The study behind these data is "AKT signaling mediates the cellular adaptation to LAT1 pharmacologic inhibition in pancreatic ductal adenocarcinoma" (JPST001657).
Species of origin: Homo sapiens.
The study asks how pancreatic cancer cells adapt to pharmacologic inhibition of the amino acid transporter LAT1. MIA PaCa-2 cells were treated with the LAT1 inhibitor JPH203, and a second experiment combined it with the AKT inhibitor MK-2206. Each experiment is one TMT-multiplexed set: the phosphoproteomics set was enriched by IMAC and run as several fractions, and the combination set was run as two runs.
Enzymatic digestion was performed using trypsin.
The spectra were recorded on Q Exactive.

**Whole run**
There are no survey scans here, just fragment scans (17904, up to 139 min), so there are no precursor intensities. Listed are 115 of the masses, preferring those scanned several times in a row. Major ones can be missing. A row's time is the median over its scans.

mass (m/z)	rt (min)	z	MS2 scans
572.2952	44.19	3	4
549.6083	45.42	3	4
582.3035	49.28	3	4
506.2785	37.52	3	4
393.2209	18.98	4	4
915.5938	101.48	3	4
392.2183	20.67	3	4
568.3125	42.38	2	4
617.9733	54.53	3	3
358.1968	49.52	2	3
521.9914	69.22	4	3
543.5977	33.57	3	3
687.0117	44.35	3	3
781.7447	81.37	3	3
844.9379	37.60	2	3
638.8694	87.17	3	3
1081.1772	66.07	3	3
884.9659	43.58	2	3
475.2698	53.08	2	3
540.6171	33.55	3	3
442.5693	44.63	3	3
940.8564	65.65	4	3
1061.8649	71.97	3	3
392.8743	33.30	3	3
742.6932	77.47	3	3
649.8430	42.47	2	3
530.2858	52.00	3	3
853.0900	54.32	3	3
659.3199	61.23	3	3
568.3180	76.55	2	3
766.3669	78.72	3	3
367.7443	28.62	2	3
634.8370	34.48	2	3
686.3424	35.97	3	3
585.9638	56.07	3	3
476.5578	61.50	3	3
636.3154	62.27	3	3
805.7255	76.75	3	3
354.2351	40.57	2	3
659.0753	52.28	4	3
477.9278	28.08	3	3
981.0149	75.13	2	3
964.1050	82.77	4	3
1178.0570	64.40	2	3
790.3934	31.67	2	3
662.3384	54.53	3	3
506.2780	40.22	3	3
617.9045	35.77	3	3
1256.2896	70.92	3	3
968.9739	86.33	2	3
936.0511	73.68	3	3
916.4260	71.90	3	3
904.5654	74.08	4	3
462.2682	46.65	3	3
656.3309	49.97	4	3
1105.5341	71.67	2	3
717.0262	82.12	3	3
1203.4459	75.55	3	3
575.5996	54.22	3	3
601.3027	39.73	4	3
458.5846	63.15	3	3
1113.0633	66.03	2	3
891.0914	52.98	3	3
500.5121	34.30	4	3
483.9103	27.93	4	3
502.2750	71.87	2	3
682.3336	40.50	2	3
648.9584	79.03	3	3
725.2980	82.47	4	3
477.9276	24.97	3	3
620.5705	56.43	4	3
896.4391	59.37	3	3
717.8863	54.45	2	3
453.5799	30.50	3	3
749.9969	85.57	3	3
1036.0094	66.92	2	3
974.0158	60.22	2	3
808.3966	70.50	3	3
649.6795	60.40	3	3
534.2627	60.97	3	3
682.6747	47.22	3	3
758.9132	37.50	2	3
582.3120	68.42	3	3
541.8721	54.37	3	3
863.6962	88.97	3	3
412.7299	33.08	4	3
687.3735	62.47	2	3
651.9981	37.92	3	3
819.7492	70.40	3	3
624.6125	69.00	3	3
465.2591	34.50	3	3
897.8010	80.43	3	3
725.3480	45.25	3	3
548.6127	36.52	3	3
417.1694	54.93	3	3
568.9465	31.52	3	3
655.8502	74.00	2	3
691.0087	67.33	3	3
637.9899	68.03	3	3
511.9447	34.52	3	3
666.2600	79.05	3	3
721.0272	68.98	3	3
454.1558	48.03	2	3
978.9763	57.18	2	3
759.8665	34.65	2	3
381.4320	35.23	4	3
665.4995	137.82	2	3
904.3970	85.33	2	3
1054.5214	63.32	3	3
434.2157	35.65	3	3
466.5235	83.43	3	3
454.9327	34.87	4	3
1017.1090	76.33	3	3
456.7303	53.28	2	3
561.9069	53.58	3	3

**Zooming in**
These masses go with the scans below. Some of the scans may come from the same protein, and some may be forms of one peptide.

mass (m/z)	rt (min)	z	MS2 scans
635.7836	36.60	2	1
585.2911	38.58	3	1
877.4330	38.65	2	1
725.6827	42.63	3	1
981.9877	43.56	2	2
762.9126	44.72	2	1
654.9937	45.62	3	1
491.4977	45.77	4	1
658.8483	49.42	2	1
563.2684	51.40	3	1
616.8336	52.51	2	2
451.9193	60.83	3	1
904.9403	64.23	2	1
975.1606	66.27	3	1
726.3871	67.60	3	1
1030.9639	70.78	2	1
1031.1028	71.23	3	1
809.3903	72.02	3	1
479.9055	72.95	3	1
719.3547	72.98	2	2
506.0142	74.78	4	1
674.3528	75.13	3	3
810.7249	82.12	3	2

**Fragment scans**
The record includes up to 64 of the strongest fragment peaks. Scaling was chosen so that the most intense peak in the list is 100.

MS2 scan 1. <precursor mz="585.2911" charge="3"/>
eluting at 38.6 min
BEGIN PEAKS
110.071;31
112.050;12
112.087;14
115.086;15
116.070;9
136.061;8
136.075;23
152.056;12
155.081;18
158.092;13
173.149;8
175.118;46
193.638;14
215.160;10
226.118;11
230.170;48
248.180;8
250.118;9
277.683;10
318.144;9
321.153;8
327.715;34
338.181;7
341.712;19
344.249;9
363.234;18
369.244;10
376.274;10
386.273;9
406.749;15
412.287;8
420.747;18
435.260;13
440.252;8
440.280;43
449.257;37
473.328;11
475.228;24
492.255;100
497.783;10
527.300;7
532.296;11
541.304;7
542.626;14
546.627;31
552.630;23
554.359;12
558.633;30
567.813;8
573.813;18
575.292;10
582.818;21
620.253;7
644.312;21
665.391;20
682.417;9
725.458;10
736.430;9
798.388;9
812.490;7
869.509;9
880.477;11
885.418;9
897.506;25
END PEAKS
Identified fragments: 175.118 = y1 | 338.181 = y2 | 492.255 = y4 | 386.273 = b1 | 193.638 = b1^2+ | 554.359 = b3 | 277.683 = b3^2+ | 682.417 = b4 | 341.712 = b4^2+ | 420.747 = b6^2+ | 897.506 = b7 | 449.257 = b7^2+ | 497.783 = b8^2+ | 541.304 = b9^2+ | 158.092 = y1-NH3 | 321.153 = y2-NH3 | 475.228 = y4-NH3 | 575.292 = y5-H3PO4 | 440.280 = b2-NH3 | 665.391 = b4-NH3 | 736.430 = b5-NH3 | 880.477 = b7-NH3 | 440.252 = b7-H2O^2+ | 532.296 = b9-H2O^2+ | 582.818 = b10-H3PO4^2+ | 869.509 = a7 | 552.630 = parent-H3PO4^3+ | 155.081 = int. GP | 226.118 = int. PQ | 318.144 = int. PGY | 112.087 = R-NH3 immonium | 136.075 = Y immonium | 230.170 = tag ion
Assignment: (+229.16)-RAPQASGPST(+79.97)PGYR (0.90); (+229.16)-RAPQASGPS(+79.97)TPGYR (0.05)
The site of the modification is ambiguous.
From: Zinc finger protein ZXDC (ZXDC, Q2QGD7)

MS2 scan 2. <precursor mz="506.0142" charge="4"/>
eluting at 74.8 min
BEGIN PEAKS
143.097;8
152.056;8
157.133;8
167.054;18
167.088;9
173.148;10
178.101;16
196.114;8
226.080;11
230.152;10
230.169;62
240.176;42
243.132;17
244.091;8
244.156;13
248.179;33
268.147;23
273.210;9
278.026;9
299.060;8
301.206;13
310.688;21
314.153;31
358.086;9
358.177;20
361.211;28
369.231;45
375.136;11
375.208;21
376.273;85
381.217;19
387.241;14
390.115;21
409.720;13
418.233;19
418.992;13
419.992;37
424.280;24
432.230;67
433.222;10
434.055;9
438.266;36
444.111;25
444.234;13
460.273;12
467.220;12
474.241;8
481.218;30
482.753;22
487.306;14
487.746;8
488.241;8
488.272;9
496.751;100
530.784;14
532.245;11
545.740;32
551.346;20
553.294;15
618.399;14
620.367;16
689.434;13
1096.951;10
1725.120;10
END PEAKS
Identified fragments: 376.273 = y1 | 618.399 = y3 | 689.434 = y4 | 301.206 = b1 | 438.266 = b2 | 551.346 = b3 | 481.218 = b6^2+ | 545.740 = b7^2+ | 487.306 = y2-H2O | 244.156 = y2-H2O^2+ | 620.367 = b4-H3PO4 | 310.688 = b4-H3PO4^2+ | 375.208 = b5-H3PO4^2+ | 432.230 = b6-H3PO4^2+ | 496.751 = b7-H3PO4^2+ | 553.294 = b8-H3PO4^2+ | 273.210 = a1 | 230.169 = tag ion
Assignment: (+229.16)-AHLS(+79.97)ENELEALEK(+229.16) (0.99)
From: RNA-binding protein 10 (RBM10, P98175)

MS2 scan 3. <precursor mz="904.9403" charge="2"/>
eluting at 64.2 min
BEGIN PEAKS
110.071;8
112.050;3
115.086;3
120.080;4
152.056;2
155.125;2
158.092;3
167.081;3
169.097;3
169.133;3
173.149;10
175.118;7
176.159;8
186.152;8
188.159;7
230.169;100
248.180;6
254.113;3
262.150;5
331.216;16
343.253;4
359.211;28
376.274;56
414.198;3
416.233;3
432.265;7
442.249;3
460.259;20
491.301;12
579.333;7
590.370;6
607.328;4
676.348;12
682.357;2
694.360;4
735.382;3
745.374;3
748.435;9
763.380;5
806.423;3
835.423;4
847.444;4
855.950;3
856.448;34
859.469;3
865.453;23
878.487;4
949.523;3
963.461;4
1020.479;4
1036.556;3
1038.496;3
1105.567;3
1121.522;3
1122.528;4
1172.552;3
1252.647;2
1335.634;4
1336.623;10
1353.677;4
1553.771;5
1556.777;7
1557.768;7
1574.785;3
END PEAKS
Identified fragments: 376.274 = y1 | 491.301 = y2 | 590.370 = y3 | 748.435 = y5 | 359.211 = b1 | 460.259 = b2 | 607.328 = b3 | 694.360 = b4 | 859.469 = y6-H2O | 442.249 = b2-H2O | 676.348 = b4-H2O | 763.380 = b5-H3PO4 | 963.461 = b7-H3PO4 | 1020.479 = b8-H3PO4 | 1121.522 = b9-H3PO4 | 1335.634 = b11-H3PO4 | 331.216 = a1 | 432.265 = a2 | 579.333 = a3 | 855.950 = parent-H3PO4^2+ | 120.080 = F immonium | 230.169 = tag ion | 1122.528 = b9-H3PO4 13C
Assignment: (+229.16)-ETFSS(+79.97)AEGTVDK(+229.16) (0.95)
From: Transcriptional regulator ATRX (ATRX, P46100)

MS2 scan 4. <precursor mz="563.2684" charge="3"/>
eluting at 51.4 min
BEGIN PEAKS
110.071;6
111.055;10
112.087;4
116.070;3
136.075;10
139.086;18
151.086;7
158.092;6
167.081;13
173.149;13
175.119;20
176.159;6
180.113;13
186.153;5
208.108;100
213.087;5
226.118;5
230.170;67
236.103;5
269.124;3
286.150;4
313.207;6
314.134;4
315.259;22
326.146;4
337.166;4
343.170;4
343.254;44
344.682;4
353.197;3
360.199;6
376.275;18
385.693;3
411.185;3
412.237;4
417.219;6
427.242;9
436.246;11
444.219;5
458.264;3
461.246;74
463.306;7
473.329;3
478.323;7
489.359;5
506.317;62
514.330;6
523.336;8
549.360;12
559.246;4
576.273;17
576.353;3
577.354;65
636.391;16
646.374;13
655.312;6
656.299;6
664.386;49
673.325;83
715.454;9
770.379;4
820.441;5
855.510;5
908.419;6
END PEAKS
Identified fragments: 175.119 = y1 | 360.199 = y3 | 461.246 = y4 | 576.273 = y5 | 673.325 = y6 | 337.166 = y6^2+ | 770.379 = y7 | 385.693 = y7^2+ | 343.254 = b1 | 506.317 = b2 | 577.354 = b3 | 664.386 = b4 | 158.092 = y1-NH3 | 286.150 = y2-NH3 | 343.170 = y3-NH3 | 444.219 = y4-NH3 | 559.246 = y5-NH3 | 655.312 = y6-H2O | 656.299 = y6-NH3 | 646.374 = b4-H2O | 820.441 = b6-H3PO4 | 315.259 = a1 | 478.323 = a2 | 549.360 = a3 | 636.391 = a4 | 213.087 = int. PD | 314.134 = int. PDT | 411.185 = int. PPDT | 112.087 = R-NH3 immonium | 136.075 = Y immonium | 230.170 = tag ion
Assignment: (+229.16)-IYASSS(+79.97)PPDTGQR (0.95)
From: 5'-AMP-activated protein kinase subunit gamma-2 (PRKAG2, Q9UGJ0)

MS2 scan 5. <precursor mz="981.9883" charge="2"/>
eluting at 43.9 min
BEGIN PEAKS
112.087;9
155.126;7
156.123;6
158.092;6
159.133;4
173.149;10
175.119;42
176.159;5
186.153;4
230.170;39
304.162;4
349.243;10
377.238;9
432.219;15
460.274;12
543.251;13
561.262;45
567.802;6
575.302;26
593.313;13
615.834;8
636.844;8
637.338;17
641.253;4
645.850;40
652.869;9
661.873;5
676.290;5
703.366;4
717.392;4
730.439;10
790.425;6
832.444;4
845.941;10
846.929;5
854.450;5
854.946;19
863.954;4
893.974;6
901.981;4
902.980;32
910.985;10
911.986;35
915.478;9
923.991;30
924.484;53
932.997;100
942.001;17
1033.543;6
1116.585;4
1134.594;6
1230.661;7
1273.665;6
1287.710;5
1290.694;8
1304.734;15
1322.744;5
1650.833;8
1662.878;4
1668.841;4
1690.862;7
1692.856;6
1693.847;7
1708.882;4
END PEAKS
Identified fragments: 175.119 = y1 | 304.162 = y2 | 432.219 = y3 | 561.262 = y4 | 676.290 = y5 | 1033.543 = y6 | 1290.694 = y8 | 645.850 = y8^2+ | 703.366 = y9^2+ | 377.238 = b1 | 158.092 = y1-NH3 | 543.251 = y4-H2O | 1273.665 = y8-NH3 | 636.844 = y8-H2O^2+ | 637.338 = y8-NH3^2+ | 460.274 = b2-H3PO4 | 575.302 = b3-H3PO4 | 832.444 = b5-H3PO4 | 1304.734 = b7-H3PO4 | 652.869 = b7-H3PO4^2+ | 717.392 = b8-H3PO4^2+ | 845.941 = b10-H3PO4^2+ | 349.243 = a1 | 932.997 = parent-H3PO4^2+ | 730.439 = int. DTRK(+229.16) | 112.087 = R-NH3 immonium | 230.170 = tag ion
Assignment: (+229.16)-FT(+79.97)DTRK(+229.16)DEQER (0.98)
From: Elongation factor 2 (EEF2, P13639)

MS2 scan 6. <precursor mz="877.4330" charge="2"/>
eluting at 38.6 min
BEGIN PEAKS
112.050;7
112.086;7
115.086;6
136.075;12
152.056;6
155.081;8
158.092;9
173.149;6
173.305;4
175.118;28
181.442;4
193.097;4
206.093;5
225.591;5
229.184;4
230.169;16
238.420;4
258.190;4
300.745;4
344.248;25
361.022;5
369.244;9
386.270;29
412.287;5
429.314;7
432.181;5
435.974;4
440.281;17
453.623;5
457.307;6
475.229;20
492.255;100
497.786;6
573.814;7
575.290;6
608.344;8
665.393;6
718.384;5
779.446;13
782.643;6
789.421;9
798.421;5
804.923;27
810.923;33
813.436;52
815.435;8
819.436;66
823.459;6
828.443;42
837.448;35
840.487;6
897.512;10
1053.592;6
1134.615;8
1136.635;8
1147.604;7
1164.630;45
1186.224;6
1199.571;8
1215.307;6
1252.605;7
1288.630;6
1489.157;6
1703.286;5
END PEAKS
Same neutral mass as scan 1, at another charge and at about the same time. Recurring here: scan 1's b1, b7, b8^2+, y1 and y4.
Identified fragments: 175.118 = y1 | 492.255 = y4 | 386.270 = b1 | 457.307 = b2 | 840.487 = b6 | 897.512 = b7 | 497.786 = b8^2+ | 158.092 = y1-NH3 | 475.229 = y4-NH3 | 575.290 = y5-H3PO4 | 1199.571 = y12-H3PO4 | 440.281 = b2-NH3 | 665.393 = b4-NH3 | 823.459 = b6-NH3 | 1164.630 = b10-H3PO4 | 429.314 = a2 | 828.443 = parent-H3PO4^2+ | 155.081 = int. GP | 112.086 = R-NH3 immonium | 136.075 = Y immonium | 230.169 = tag ion
Assignment: (+229.16)-RAPQASGPST(+79.97)PGYR (0.95)
From: Zinc finger protein ZXDC (ZXDC, Q2QGD7)

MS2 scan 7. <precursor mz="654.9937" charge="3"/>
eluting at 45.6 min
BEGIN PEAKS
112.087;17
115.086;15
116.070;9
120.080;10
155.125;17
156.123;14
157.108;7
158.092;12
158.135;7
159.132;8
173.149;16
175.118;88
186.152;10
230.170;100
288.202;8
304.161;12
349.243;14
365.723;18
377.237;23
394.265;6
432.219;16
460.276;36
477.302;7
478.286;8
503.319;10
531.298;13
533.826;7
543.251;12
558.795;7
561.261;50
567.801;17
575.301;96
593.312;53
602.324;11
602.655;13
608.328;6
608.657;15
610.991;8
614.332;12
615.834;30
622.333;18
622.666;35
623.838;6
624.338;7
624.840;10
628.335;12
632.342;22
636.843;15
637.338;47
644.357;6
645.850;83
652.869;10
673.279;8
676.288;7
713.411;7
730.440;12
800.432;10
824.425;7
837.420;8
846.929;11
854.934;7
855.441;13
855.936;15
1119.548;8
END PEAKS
The same neutral mass as scan 5, in a different charge state, but 2 min later. A modification may sit on another residue here, which would move the fragments between the two sites. Recurring here: scan 5's b1, y1, y2, y3, y4 and y5.
Identified fragments: 175.118 = y1 | 304.161 = y2 | 432.219 = y3 | 561.261 = y4 | 676.288 = y5 | 377.237 = b1 | 478.286 = b2 | 593.312 = b3 | 157.108 = y1-H2O | 158.092 = y1-NH3 | 543.251 = y4-H2O | 636.843 = y8-H3PO4^2+ | 460.276 = b2-H2O | 575.301 = b3-H2O | 652.869 = b7-H3PO4^2+ | 349.243 = a1 | 622.333 = parent-H3PO4^3+ | 112.087 = R-NH3 immonium | 120.080 = F immonium | 230.170 = tag ion | 622.666 = parent-H3PO4^3+ 13C
Assignment: (+229.16)-FTDT(+79.97)RK(+229.16)DEQER (0.60); (+229.16)-FT(+79.97)DTRK(+229.16)DEQER (0.40)
The site of the modification is ambiguous.
From: Elongation factor 2 (EEF2, P13639)

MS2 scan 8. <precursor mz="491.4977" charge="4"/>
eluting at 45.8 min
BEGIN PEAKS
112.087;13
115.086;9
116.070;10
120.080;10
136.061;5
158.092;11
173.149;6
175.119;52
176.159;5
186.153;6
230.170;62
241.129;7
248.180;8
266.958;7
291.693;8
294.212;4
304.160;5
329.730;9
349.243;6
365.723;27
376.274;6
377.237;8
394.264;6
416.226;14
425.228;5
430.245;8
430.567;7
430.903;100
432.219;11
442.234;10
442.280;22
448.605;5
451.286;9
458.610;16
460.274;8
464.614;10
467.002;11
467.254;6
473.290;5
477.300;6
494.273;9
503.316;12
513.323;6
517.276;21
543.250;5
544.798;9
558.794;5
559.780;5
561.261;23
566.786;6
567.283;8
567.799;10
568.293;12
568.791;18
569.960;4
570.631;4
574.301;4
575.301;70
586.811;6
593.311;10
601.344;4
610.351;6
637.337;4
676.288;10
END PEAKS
The same neutral mass as scan 5, at another charge, but 2 min later. Shared peaks include that scan's b1, y1, y2, y3, y4 and y5.
Identified fragments: 175.119 = y1 | 304.160 = y2 | 432.219 = y3 | 561.261 = y4 | 676.288 = y5 | 517.276 = y6^2+ | 430.903 = y8^3+ | 377.237 = b1 | 158.092 = y1-NH3 | 543.250 = y4-H2O | 586.811 = y7-NH3^2+ | 637.337 = y8-NH3^2+ | 460.274 = b2-H3PO4 | 575.301 = b3-H3PO4 | 349.243 = a1 | 467.002 = parent-H3PO4^4+ | 473.290 = int. K(+229.16)D | 112.087 = R-NH3 immonium | 120.080 = F immonium | 230.170 = tag ion | 467.254 = parent-H3PO4^4+ 13C
Assignment: (+229.16)-FT(+79.97)DTRK(+229.16)DEQER (0.90); (+229.16)-FTDT(+79.97)RK(+229.16)DEQER (0.10)
The site of the modification is ambiguous.
From: Elongation factor 2 (EEF2, P13639)

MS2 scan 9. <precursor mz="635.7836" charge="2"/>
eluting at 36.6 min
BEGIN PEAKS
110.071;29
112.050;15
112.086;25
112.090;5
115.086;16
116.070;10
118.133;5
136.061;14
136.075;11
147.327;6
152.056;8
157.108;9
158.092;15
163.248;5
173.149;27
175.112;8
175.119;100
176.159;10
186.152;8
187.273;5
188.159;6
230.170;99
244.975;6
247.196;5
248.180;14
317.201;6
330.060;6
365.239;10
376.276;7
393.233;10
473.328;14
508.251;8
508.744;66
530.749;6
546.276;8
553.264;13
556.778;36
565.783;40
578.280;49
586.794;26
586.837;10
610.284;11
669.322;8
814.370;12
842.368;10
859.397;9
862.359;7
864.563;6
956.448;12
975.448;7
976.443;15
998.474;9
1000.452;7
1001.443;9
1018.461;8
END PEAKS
Identified fragments: 175.119 = y1 | 393.233 = b1 | 553.264 = b2 | 610.284 = b3 | 157.108 = y1-H2O | 158.092 = y1-NH3 | 842.368 = b5-H3PO4 | 998.474 = b6-H3PO4 | 365.239 = a1 | 586.794 = parent-H3PO4^2+ | 112.086 = R-NH3 immonium | 136.075 = Y immonium | 230.170 = tag ion
Assignment: (+229.16)-YC(+57.02)GS(+79.97)YRR (0.95)
From: Dual specificity protein kinase CLK2 (CLK2, P49760)

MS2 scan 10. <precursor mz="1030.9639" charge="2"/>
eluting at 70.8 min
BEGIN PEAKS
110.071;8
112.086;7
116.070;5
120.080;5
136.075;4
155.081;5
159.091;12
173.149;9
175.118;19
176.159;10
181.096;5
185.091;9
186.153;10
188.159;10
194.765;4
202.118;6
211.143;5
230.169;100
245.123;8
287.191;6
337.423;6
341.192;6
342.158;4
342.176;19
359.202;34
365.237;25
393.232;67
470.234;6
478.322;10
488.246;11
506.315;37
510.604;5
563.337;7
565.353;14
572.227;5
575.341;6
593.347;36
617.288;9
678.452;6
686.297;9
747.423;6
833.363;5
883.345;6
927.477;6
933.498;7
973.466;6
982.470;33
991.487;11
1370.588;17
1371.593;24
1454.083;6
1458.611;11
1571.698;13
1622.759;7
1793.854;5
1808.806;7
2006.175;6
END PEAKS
Identified fragments: 175.118 = y1 | 359.202 = y3 | 488.246 = y4 | 617.288 = y5 | 833.363 = y7 | 393.232 = b1 | 506.315 = b2 | 593.347 = b3 | 747.423 = b5 | 933.498 = b6 | 245.123 = y2-NH3 | 341.192 = y3-H2O | 342.176 = y3-NH3 | 470.234 = y4-H2O | 1370.588 = y13-H3PO4 | 575.341 = b3-H2O | 365.237 = a1 | 478.322 = a2 | 565.353 = a3 | 155.081 = int. PG | 185.091 = int. SP | 112.086 = R-NH3 immonium | 136.075 = Y immonium | 159.091 = W immonium | 230.169 = tag ion | 1371.593 = y13-H3PO4 13C
Assignment: (+229.16)-YLSPGWGS(+79.97)ASEEEPSR (0.95)
From: La-related protein 6 (LARP6, Q9BRS8)

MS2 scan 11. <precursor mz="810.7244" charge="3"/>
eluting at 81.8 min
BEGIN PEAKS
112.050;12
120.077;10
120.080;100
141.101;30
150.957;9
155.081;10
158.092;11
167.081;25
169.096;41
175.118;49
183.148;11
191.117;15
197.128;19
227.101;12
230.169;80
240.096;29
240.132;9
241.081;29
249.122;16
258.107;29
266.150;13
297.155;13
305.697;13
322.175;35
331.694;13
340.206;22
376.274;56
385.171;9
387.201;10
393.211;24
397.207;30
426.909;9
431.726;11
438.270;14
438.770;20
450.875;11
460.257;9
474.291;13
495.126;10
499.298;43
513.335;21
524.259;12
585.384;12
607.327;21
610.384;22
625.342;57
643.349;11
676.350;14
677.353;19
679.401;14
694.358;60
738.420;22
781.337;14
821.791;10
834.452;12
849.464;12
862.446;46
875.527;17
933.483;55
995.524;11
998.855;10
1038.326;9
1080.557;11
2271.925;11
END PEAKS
Identified fragments: 175.118 = y1 | 499.298 = y4 | 460.257 = b2 | 607.327 = b3 | 694.358 = b4 | 862.446 = b6 | 933.483 = b7 | 1080.557 = b8 | 158.092 = y1-NH3 | 625.342 = y6-H3PO4 | 738.420 = y7-H3PO4 | 995.524 = y9-H3PO4 | 676.350 = b4-H2O | 834.452 = a6 | 240.132 = int. PAA | 387.201 = int. PAAF | 120.080 = F immonium | 230.169 = tag ion
Assignment: (+229.16)-TEFSPAAFEQEQLGS(+79.97)PQVR (0.99)
From: Mastermind-like protein 1 (MAML1, Q92585)

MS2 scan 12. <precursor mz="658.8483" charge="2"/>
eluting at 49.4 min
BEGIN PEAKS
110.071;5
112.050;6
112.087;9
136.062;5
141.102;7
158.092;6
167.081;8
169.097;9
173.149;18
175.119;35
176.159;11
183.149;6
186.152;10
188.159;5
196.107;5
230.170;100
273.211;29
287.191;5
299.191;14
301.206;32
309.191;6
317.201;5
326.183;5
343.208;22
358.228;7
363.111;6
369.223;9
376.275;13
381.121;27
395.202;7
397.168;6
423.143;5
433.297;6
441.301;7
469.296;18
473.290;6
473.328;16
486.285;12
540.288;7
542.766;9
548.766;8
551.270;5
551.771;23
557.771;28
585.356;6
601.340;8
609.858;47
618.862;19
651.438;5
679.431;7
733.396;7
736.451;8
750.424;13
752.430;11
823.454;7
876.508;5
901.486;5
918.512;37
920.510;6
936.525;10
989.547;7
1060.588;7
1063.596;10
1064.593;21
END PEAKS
Identified fragments: 175.119 = y1 | 343.208 = y3 | 301.206 = b1 | 469.296 = b3 | 679.431 = b5 | 736.451 = b6 | 158.092 = y1-NH3 | 326.183 = y3-NH3 | 540.288 = y6-H3PO4 | 750.424 = y8-H3PO4 | 918.512 = y10-H3PO4 | 876.508 = b8-H3PO4 | 273.211 = a1 | 441.301 = a3 | 651.438 = a5 | 609.858 = parent-H3PO4^2+ | 112.087 = R-NH3 immonium | 230.170 = tag ion
Assignment: (+229.16)-APAPLGAS(+79.97)PAR (0.99)
From: Zinc finger protein ZXDC (ZXDC, Q2QGD7)

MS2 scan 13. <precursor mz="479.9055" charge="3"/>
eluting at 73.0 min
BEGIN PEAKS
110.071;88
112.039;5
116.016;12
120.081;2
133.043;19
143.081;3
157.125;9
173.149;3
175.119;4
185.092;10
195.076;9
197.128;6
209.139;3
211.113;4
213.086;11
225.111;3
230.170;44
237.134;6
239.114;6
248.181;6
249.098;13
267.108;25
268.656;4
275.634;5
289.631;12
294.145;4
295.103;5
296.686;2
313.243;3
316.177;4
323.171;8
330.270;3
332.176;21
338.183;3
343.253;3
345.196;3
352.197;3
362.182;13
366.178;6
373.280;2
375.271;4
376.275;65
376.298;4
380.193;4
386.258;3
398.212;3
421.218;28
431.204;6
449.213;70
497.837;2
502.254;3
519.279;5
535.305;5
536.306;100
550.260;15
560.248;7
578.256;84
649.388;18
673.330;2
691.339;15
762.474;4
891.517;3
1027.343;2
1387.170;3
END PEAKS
Identified fragments: 376.275 = y1 | 536.306 = y2 | 268.656 = y2^2+ | 649.388 = y3 | 762.474 = y4 | 891.517 = y5 | 519.279 = y2-NH3 | 213.086 = b2-H3PO4 | 449.213 = b4-H3PO4 | 225.111 = b4-H3PO4^2+ | 578.256 = b5-H3PO4 | 289.631 = b5-H3PO4^2+ | 691.339 = b6-H3PO4 | 209.139 = int. VH-CO | 237.134 = int. VH | 239.114 = int. HE-CO | 249.098 = int. HE-H2O | 267.108 = int. HE | 338.183 = int. TVH | 362.182 = int. HEI-H2O | 366.178 = int. VHE | 380.193 = int. HEI | 110.071 = H immonium | 133.043 = C(cam) immonium | 230.170 = tag ion
Assignment: (+42.01)-S(+79.97)TVHEILC(+57.02)K(+229.16) (0.85); (+42.01)-ST(+79.97)VHEILC(+57.02)K(+229.16) (0.15)
The site of the modification is ambiguous.
From: Annexin A2 (ANXA2, P07355) (or a close relative)

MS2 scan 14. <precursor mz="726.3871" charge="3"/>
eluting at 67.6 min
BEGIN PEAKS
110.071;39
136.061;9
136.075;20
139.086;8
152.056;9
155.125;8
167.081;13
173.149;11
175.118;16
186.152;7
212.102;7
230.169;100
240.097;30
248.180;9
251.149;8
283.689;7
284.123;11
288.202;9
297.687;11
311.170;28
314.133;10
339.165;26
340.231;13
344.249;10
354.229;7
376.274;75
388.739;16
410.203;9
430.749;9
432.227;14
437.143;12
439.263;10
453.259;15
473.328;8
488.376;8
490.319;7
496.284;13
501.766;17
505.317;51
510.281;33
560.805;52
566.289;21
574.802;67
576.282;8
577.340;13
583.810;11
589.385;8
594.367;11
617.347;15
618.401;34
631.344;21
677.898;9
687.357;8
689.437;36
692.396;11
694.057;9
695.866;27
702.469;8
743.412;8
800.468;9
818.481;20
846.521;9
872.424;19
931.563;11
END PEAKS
Relative to scan 2, the neutral mass is about 156.11 Da heavier. Shared peaks include scan 2's y1, y3 and y4. Moved by the same mass: that scan's b2 to 594.367 (b3 here).
Identified fragments: 376.274 = y1 | 505.317 = y2 | 618.401 = y3 | 689.437 = y4 | 818.481 = y5 | 931.563 = y6 | 594.367 = b3 | 297.687 = b3^2+ | 354.229 = b4^2+ | 800.468 = y5-H2O | 577.340 = b3-NH3 | 388.739 = b5-H3PO4^2+ | 453.259 = b6-H3PO4^2+ | 510.281 = b7-H3PO4^2+ | 574.802 = b8-H3PO4^2+ | 631.344 = b9-H3PO4^2+ | 695.866 = b10-H3PO4^2+ | 251.149 = int. HL | 110.071 = H immonium | 230.169 = tag ion
Assignment: (+229.16)-RAHLS(+79.97)ENELEALEK(+229.16) (0.99)
From: RNA-binding protein 10 (RBM10, P98175)

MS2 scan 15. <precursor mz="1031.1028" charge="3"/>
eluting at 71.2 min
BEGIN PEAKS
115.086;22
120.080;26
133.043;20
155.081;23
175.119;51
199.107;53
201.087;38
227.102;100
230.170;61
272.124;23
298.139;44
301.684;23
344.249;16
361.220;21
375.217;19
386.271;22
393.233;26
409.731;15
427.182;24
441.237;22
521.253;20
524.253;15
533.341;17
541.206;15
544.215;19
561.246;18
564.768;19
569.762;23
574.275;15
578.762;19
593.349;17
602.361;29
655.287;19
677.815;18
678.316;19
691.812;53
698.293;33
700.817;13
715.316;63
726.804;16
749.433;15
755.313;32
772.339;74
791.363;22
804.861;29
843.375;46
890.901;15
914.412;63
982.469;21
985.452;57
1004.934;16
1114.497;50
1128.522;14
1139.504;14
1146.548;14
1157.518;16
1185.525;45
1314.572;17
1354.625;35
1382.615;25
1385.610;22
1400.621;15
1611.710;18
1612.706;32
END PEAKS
Identified fragments: 175.119 = y1 | 561.246 = y4 | 715.316 = y6 | 772.339 = y7 | 843.375 = y8 | 914.412 = y9 | 985.452 = y10 | 1114.497 = y11 | 1185.525 = y12 | 1314.572 = y13 | 1385.610 = y14 | 1611.710 = y16 | 386.271 = b1 | 533.341 = b2 | 544.215 = y4-NH3 | 272.124 = y4-H2O^2+ | 698.293 = y6-NH3 | 755.313 = y7-NH3 | 602.361 = b3-H3PO4 | 301.684 = b3-H3PO4^2+ | 749.433 = b4-H3PO4 | 375.217 = b4-H3PO4^2+ | 578.762 = b7-H3PO4^2+ | 1382.615 = b9-H3PO4 | 691.812 = b9-H3PO4^2+ | 804.861 = b11-H3PO4^2+ | 1004.934 = b15-H3PO4^2+ | 155.081 = int. GP | 199.107 = int. PE-CO | 201.087 = int. EA | 227.102 = int. PE | 298.139 = int. PEA | 427.182 = int. EPEA | 541.206 = int. PGPC(+57.02)E | 120.080 = F immonium | 133.043 = C(cam) immonium | 230.170 = tag ion | 1612.706 = y16 13C
Assignment: (+229.16)-RFS(+79.97)FC(+57.02)C(+57.02)SPEPEAEAEAAAGPGPC(+57.02)ER (0.98)
From: Sequestosome-1 (SQSTM1, Q13501)

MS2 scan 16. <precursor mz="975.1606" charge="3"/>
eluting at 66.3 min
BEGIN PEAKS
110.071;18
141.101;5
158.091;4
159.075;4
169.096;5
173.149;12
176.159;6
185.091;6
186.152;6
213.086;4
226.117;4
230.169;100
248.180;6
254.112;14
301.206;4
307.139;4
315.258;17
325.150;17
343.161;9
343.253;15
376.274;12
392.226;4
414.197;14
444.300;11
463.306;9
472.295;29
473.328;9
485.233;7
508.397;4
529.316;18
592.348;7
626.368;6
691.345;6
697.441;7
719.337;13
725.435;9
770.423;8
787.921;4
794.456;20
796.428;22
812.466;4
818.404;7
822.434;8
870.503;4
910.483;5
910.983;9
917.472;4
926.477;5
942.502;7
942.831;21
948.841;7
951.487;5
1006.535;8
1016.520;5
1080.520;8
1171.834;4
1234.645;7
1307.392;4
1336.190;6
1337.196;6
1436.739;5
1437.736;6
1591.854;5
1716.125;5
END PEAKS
Identified fragments: 376.274 = y1 | 463.306 = y2 | 592.348 = y3 | 822.434 = y5 | 951.487 = y6 | 1080.520 = y7 | 1591.854 = y10 | 796.428 = y10^2+ | 910.483 = y12^2+ | 1016.520 = y14^2+ | 343.253 = b1 | 472.295 = b2 | 529.316 = b3 | 626.368 = b4 | 725.435 = b5 | 787.921 = y10-NH3^2+ | 794.456 = b6-H3PO4 | 1006.535 = b8-H3PO4 | 1234.645 = b10-H3PO4 | 315.258 = a1 | 444.300 = a2 | 697.441 = a5 | 942.502 = parent-H3PO4^3+ | 770.423 = int. PGK(+229.16)EE | 230.169 = tag ion | 910.983 = y12^2+ 13C | 942.831 = parent-H3PO4^3+ 13C
Assignment: (+229.16)-LEGPVS(+79.97)PDVEPGK(+229.16)EETEESK(+229.16) (0.99)
From: Histone-lysine N-methyltransferase 2D (KMT2D, O14686)

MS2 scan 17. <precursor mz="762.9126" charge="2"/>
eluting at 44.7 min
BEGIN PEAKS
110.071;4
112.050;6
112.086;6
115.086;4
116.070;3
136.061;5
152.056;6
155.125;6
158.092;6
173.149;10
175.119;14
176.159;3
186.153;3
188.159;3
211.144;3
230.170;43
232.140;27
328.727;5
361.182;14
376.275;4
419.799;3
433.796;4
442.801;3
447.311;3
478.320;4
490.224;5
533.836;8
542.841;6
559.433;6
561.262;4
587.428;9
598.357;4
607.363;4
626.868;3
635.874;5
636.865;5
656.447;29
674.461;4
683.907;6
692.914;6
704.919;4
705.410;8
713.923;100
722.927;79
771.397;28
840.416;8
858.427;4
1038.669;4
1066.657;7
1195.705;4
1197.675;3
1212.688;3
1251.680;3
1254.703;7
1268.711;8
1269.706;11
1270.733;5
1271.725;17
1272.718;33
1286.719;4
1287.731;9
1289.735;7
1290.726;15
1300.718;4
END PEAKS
Identified fragments: 175.119 = y1 | 232.140 = y2 | 361.182 = y3 | 490.224 = y4 | 561.262 = y5 | 771.397 = y7 | 587.428 = b1 | 158.092 = y1-NH3 | 840.416 = y8-H3PO4 | 656.447 = b2-H3PO4 | 433.796 = b4-H3PO4^2+ | 1066.657 = b6-H3PO4 | 533.836 = b6-H3PO4^2+ | 1195.705 = b7-H3PO4 | 598.357 = b7-H3PO4^2+ | 626.868 = b8-H3PO4^2+ | 559.433 = a1 | 713.923 = parent-H3PO4^2+ | 211.144 = int. PL | 112.086 = R-NH3 immonium | 230.170 = tag ion
Assignment: (+229.16)-K(+229.16)S(+79.97)PLAEEGR (0.99)
From: La-related protein 6 (LARP6, Q9BRS8)

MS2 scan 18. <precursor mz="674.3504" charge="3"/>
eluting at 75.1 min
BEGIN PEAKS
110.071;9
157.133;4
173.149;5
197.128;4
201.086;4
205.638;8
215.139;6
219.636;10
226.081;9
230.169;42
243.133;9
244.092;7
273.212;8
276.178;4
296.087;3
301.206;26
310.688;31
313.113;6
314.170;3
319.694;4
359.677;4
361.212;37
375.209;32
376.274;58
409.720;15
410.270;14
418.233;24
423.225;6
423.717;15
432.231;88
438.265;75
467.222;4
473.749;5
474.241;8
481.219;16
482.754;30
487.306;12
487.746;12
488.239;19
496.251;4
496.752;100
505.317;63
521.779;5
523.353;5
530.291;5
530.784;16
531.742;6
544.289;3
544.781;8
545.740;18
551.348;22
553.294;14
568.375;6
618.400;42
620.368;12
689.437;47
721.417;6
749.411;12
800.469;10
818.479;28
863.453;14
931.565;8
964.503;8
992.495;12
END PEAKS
The same neutral mass as scan 2, at another charge and at about the same time. Recurring here: that scan's b1, b2, b3, b6^2+, b7^2+, y1, y3 and y4.
Identified fragments: 376.274 = y1 | 505.317 = y2 | 618.400 = y3 | 689.437 = y4 | 818.479 = y5 | 931.565 = y6 | 301.206 = b1 | 438.265 = b2 | 219.636 = b2^2+ | 551.348 = b3 | 276.178 = b3^2+ | 359.677 = b4^2+ | 481.219 = b6^2+ | 545.740 = b7^2+ | 487.306 = y2-H2O | 800.469 = y5-H2O | 620.368 = b4-H3PO4 | 310.688 = b4-H3PO4^2+ | 749.411 = b5-H3PO4 | 375.209 = b5-H3PO4^2+ | 863.453 = b6-H3PO4 | 432.231 = b6-H3PO4^2+ | 992.495 = b7-H3PO4 | 496.752 = b7-H3PO4^2+ | 553.294 = b8-H3PO4^2+ | 273.212 = a1 | 410.270 = a2 | 523.353 = a3 | 201.086 = int. EA | 215.139 = int. EL-CO | 226.081 = int. EN-H2O | 243.133 = int. EL | 244.092 = int. EN | 314.170 = int. LEA | 110.071 = H immonium | 230.169 = tag ion
Assignment: (+229.16)-AHLS(+79.97)ENELEALEK(+229.16) (0.99)
From: RNA-binding protein 10 (RBM10, P98175)

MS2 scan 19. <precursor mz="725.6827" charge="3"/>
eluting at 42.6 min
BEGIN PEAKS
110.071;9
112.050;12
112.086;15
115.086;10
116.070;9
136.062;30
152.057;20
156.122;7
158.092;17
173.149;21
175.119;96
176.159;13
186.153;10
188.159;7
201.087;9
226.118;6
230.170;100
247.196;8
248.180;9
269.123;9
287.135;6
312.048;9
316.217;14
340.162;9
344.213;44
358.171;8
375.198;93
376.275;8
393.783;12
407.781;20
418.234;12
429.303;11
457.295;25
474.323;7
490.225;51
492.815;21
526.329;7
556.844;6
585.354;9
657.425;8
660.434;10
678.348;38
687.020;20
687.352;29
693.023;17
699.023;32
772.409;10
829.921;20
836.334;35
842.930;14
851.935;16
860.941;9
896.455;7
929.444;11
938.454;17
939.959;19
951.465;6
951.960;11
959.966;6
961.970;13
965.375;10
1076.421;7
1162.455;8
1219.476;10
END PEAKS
Identified fragments: 175.119 = y1 | 375.198 = y3 | 490.225 = y4 | 836.334 = y8 | 965.375 = y9 | 344.213 = b1 | 457.295 = b2 | 407.781 = b3^2+ | 158.092 = y1-NH3 | 287.135 = y2-NH3 | 358.171 = y3-NH3 | 1076.421 = y10-NH3 | 1162.455 = y11-H3PO4 | 492.815 = b5-H3PO4^2+ | 556.844 = b6-H3PO4^2+ | 851.935 = b12-H3PO4^2+ | 316.217 = a1 | 429.303 = a2 | 693.023 = parent-H3PO4^3+ | 201.087 = int. AE | 112.086 = R-NH3 immonium | 230.170 = tag ion
Assignment: (+229.16)-NLK(+229.16)TS(+79.97)QEGSSDDAER (0.90); (+229.16)-NLK(+229.16)T(+79.97)SQEGSSDDAER (0.05)
The site of the modification is ambiguous.
From: Transcriptional regulator ATRX (ATRX, P46100)

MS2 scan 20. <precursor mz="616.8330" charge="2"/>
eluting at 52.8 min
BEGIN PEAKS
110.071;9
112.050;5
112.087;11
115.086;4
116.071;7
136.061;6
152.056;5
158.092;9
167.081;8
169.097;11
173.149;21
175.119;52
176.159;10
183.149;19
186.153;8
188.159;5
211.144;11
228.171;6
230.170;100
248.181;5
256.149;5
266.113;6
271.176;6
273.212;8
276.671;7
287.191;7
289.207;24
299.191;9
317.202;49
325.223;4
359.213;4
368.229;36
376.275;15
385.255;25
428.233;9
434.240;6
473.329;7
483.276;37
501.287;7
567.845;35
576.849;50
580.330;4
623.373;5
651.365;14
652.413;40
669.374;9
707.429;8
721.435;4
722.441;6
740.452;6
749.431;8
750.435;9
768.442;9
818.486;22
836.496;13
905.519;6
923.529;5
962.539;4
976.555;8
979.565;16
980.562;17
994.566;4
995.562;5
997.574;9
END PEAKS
Identified fragments: 175.119 = y1 | 385.255 = y3 | 652.413 = y6 | 317.202 = b1 | 158.092 = y1-NH3 | 271.176 = y2-NH3 | 368.229 = y3-NH3 | 721.435 = y7-H3PO4 | 818.486 = y8-H3PO4 | 483.276 = b3-H3PO4 | 580.330 = b4-H3PO4 | 651.365 = b5-H3PO4 | 750.435 = b6-H3PO4 | 289.207 = a1 | 567.845 = parent-H3PO4^2+ | 169.097 = int. PA | 183.149 = int. PL-CO | 211.144 = int. PL | 112.087 = R-NH3 immonium | 230.170 = tag ion
Assignment: (+229.16)-SPS(+79.97)PAVPLR (0.98)
From: Nuclear factor related to kappa-B-binding protein (NFRKB, Q6P4R8)

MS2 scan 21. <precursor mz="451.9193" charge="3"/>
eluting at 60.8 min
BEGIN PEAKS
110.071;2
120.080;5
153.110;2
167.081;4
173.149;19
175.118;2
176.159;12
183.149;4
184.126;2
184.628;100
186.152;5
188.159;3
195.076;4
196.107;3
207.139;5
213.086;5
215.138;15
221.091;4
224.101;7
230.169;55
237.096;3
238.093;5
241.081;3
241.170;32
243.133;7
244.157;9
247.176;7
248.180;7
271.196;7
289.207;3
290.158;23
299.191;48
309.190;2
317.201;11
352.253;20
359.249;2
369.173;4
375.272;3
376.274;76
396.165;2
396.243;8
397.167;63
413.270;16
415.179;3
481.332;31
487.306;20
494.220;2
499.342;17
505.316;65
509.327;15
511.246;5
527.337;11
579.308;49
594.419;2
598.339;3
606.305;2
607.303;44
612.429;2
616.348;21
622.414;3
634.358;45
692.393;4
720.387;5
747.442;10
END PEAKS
Identified fragments: 376.274 = y1 | 505.316 = y2 | 634.358 = y3 | 747.442 = y4 | 397.167 = b1 | 494.220 = b2 | 607.303 = b3 | 720.387 = b4 | 359.249 = y1-NH3 | 487.306 = y2-H2O | 244.157 = y2-H2O^2+ | 616.348 = y3-H2O | 396.243 = b2-H3PO4 | 509.327 = b3-H3PO4 | 622.414 = b4-H3PO4 | 369.173 = a1 | 579.308 = a3 | 692.393 = a4 | 215.138 = int. LE-CO | 243.133 = int. LE | 230.169 = tag ion
Assignment: (+229.16)-S(+79.97)PILEEK(+229.16) (0.99)
From: Nucleosome-remodeling factor subunit BPTF (BPTF, Q12830)

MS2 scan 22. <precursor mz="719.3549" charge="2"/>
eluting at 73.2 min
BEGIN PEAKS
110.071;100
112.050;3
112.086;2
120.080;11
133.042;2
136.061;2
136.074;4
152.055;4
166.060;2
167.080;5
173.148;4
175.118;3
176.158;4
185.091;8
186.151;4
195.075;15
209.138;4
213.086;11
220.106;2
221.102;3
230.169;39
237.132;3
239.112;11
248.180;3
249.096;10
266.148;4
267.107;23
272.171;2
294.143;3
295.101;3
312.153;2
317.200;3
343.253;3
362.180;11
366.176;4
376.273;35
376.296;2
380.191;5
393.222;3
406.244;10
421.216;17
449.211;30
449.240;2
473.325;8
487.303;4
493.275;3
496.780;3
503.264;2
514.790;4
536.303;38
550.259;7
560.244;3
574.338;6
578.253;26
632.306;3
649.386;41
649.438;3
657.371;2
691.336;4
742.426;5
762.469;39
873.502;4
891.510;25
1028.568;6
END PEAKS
Same neutral mass as scan 13, at another charge and at about the same time. Recurring here: scan 13's y1, y2, y3, y4 and y5.
Identified fragments: 376.273 = y1 | 536.303 = y2 | 649.386 = y3 | 762.469 = y4 | 891.510 = y5 | 1028.568 = y6 | 514.790 = y6^2+ | 873.502 = y5-H2O | 213.086 = b2-H3PO4 | 312.153 = b3-H3PO4 | 449.211 = b4-H3PO4 | 578.253 = b5-H3PO4 | 691.336 = b6-H3PO4 | 209.138 = int. VH-CO | 237.132 = int. VH | 239.112 = int. HE-CO | 249.096 = int. HE-H2O | 267.107 = int. HE | 362.180 = int. HEI-H2O | 366.176 = int. VHE | 380.191 = int. HEI | 493.275 = int. HEIL | 110.071 = H immonium | 133.042 = C(cam) immonium | 230.169 = tag ion
Assignment: (+42.01)-S(+79.97)TVHEILC(+57.02)K(+229.16) (0.75); (+42.01)-ST(+79.97)VHEILC(+57.02)K(+229.16) (0.25)
The site of the modification is ambiguous.
From: Annexin A2 (ANXA2, P07355) (or a close relative)

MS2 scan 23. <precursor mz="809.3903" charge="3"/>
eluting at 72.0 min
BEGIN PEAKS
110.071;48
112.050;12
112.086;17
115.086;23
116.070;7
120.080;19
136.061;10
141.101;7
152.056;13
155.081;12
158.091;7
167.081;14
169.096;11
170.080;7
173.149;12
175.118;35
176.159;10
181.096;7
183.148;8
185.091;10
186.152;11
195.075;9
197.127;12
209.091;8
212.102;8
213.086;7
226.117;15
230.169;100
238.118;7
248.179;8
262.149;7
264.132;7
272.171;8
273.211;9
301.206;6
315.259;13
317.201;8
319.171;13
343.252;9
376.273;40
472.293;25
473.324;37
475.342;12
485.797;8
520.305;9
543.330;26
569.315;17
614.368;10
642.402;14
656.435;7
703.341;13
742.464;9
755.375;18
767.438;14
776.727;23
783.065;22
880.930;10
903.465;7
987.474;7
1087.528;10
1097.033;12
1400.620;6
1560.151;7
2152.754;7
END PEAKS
Identified fragments: 175.118 = y1 | 262.149 = y2 | 319.171 = y3 | 569.315 = y5 | 755.375 = y7 | 343.252 = b1 | 472.293 = b2 | 543.330 = b3 | 642.402 = b4 | 485.797 = b7^2+ | 158.091 = y1-NH3 | 520.305 = b8-H3PO4^2+ | 315.259 = a1 | 776.727 = parent-H3PO4^3+ | 110.071 = H immonium | 112.086 = R-NH3 immonium | 120.080 = F immonium | 230.169 = tag ion
Assignment: (+229.16)-LEAVTARS(+79.97)FEEEGEHLGSR (0.90); (+229.16)-LEAVT(+79.97)ARSFEEEGEHLGSR (0.10)
The site of the modification is ambiguous.
From: Oxysterol-binding protein-related protein 1 (OSBPL1A, Q9BXW6)

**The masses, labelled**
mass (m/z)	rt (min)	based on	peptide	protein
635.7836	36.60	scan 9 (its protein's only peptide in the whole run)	(+229.16)-YC(+57.02)GS(+79.97)YRR	CLK2 (rests on one peptide)
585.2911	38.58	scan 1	(+229.16)-RAPQASGPST(+79.97)PGYR (site uncertain)	ZXDC
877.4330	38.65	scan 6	(+229.16)-RAPQASGPST(+79.97)PGYR	ZXDC
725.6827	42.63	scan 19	(+229.16)-NLK(+229.16)TS(+79.97)QEGSSDDAER (site uncertain)	ATRX
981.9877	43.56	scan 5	(+229.16)-FT(+79.97)DTRK(+229.16)DEQER	EEF2
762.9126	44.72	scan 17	(+229.16)-K(+229.16)S(+79.97)PLAEEGR	LARP6
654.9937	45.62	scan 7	(+229.16)-FTDT(+79.97)RK(+229.16)DEQER (site uncertain)	EEF2
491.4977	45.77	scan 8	(+229.16)-FT(+79.97)DTRK(+229.16)DEQER (site uncertain)	EEF2
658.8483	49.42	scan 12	(+229.16)-APAPLGAS(+79.97)PAR	ZXDC
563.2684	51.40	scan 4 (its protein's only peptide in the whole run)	(+229.16)-IYASSS(+79.97)PPDTGQR	PRKAG2 (rests on one peptide)
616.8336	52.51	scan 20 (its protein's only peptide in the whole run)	(+229.16)-SPS(+79.97)PAVPLR	NFRKB (rests on one peptide)
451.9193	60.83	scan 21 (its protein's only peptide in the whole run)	(+229.16)-S(+79.97)PILEEK(+229.16)	BPTF (rests on one peptide)
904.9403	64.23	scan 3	(+229.16)-ETFSS(+79.97)AEGTVDK(+229.16)	ATRX
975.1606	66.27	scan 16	(+229.16)-LEGPVS(+79.97)PDVEPGK(+229.16)EETEESK(+229.16)	KMT2D
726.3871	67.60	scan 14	(+229.16)-RAHLS(+79.97)ENELEALEK(+229.16)	RBM10
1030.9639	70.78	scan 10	(+229.16)-YLSPGWGS(+79.97)ASEEEPSR	LARP6
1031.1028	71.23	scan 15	(+229.16)-RFS(+79.97)FC(+57.02)C(+57.02)SPEPEAEAEAAAGPGPC(+57.02)ER	SQSTM1
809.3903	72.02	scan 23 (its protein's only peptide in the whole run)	(+229.16)-LEAVTARS(+79.97)FEEEGEHLGSR (site uncertain)	OSBPL1A (rests on one peptide)
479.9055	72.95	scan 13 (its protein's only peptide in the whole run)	(+42.01)-S(+79.97)TVHEILC(+57.02)K(+229.16) (site uncertain)	ANXA2 (or a close relative) (rests on one peptide)
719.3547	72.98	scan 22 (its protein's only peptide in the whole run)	(+42.01)-S(+79.97)TVHEILC(+57.02)K(+229.16) (site uncertain)	ANXA2 (or a close relative) (rests on one peptide)
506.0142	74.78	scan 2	(+229.16)-AHLS(+79.97)ENELEALEK(+229.16)	RBM10
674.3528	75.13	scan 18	(+229.16)-AHLS(+79.97)ENELEALEK(+229.16)	RBM10
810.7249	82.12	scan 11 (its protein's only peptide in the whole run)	(+229.16)-TEFSPAAFEQEQLGS(+79.97)PQVR	MAML1 (rests on one peptide)

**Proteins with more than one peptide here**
- Scans 1, 6 and 12: 2 peptides of Zinc finger protein ZXDC (ZXDC, Q2QGD7). These scans cover residues 27-37 and 163-176 of its 858 residues.
- Scans 2, 14 and 18: 2 peptides of RNA-binding protein 10 (RBM10, P98175). These scans cover residues 793-806 of its 930 residues.
- Scans 3 and 19: 2 peptides of Transcriptional regulator ATRX (ATRX, P46100). These scans cover residues 867-881 and 886-897 of its 2492 residues.
- Scans 10 and 17: 2 peptides of La-related protein 6 (LARP6, Q9BRS8). These scans cover residues 49-64 and 395-403 of its 491 residues.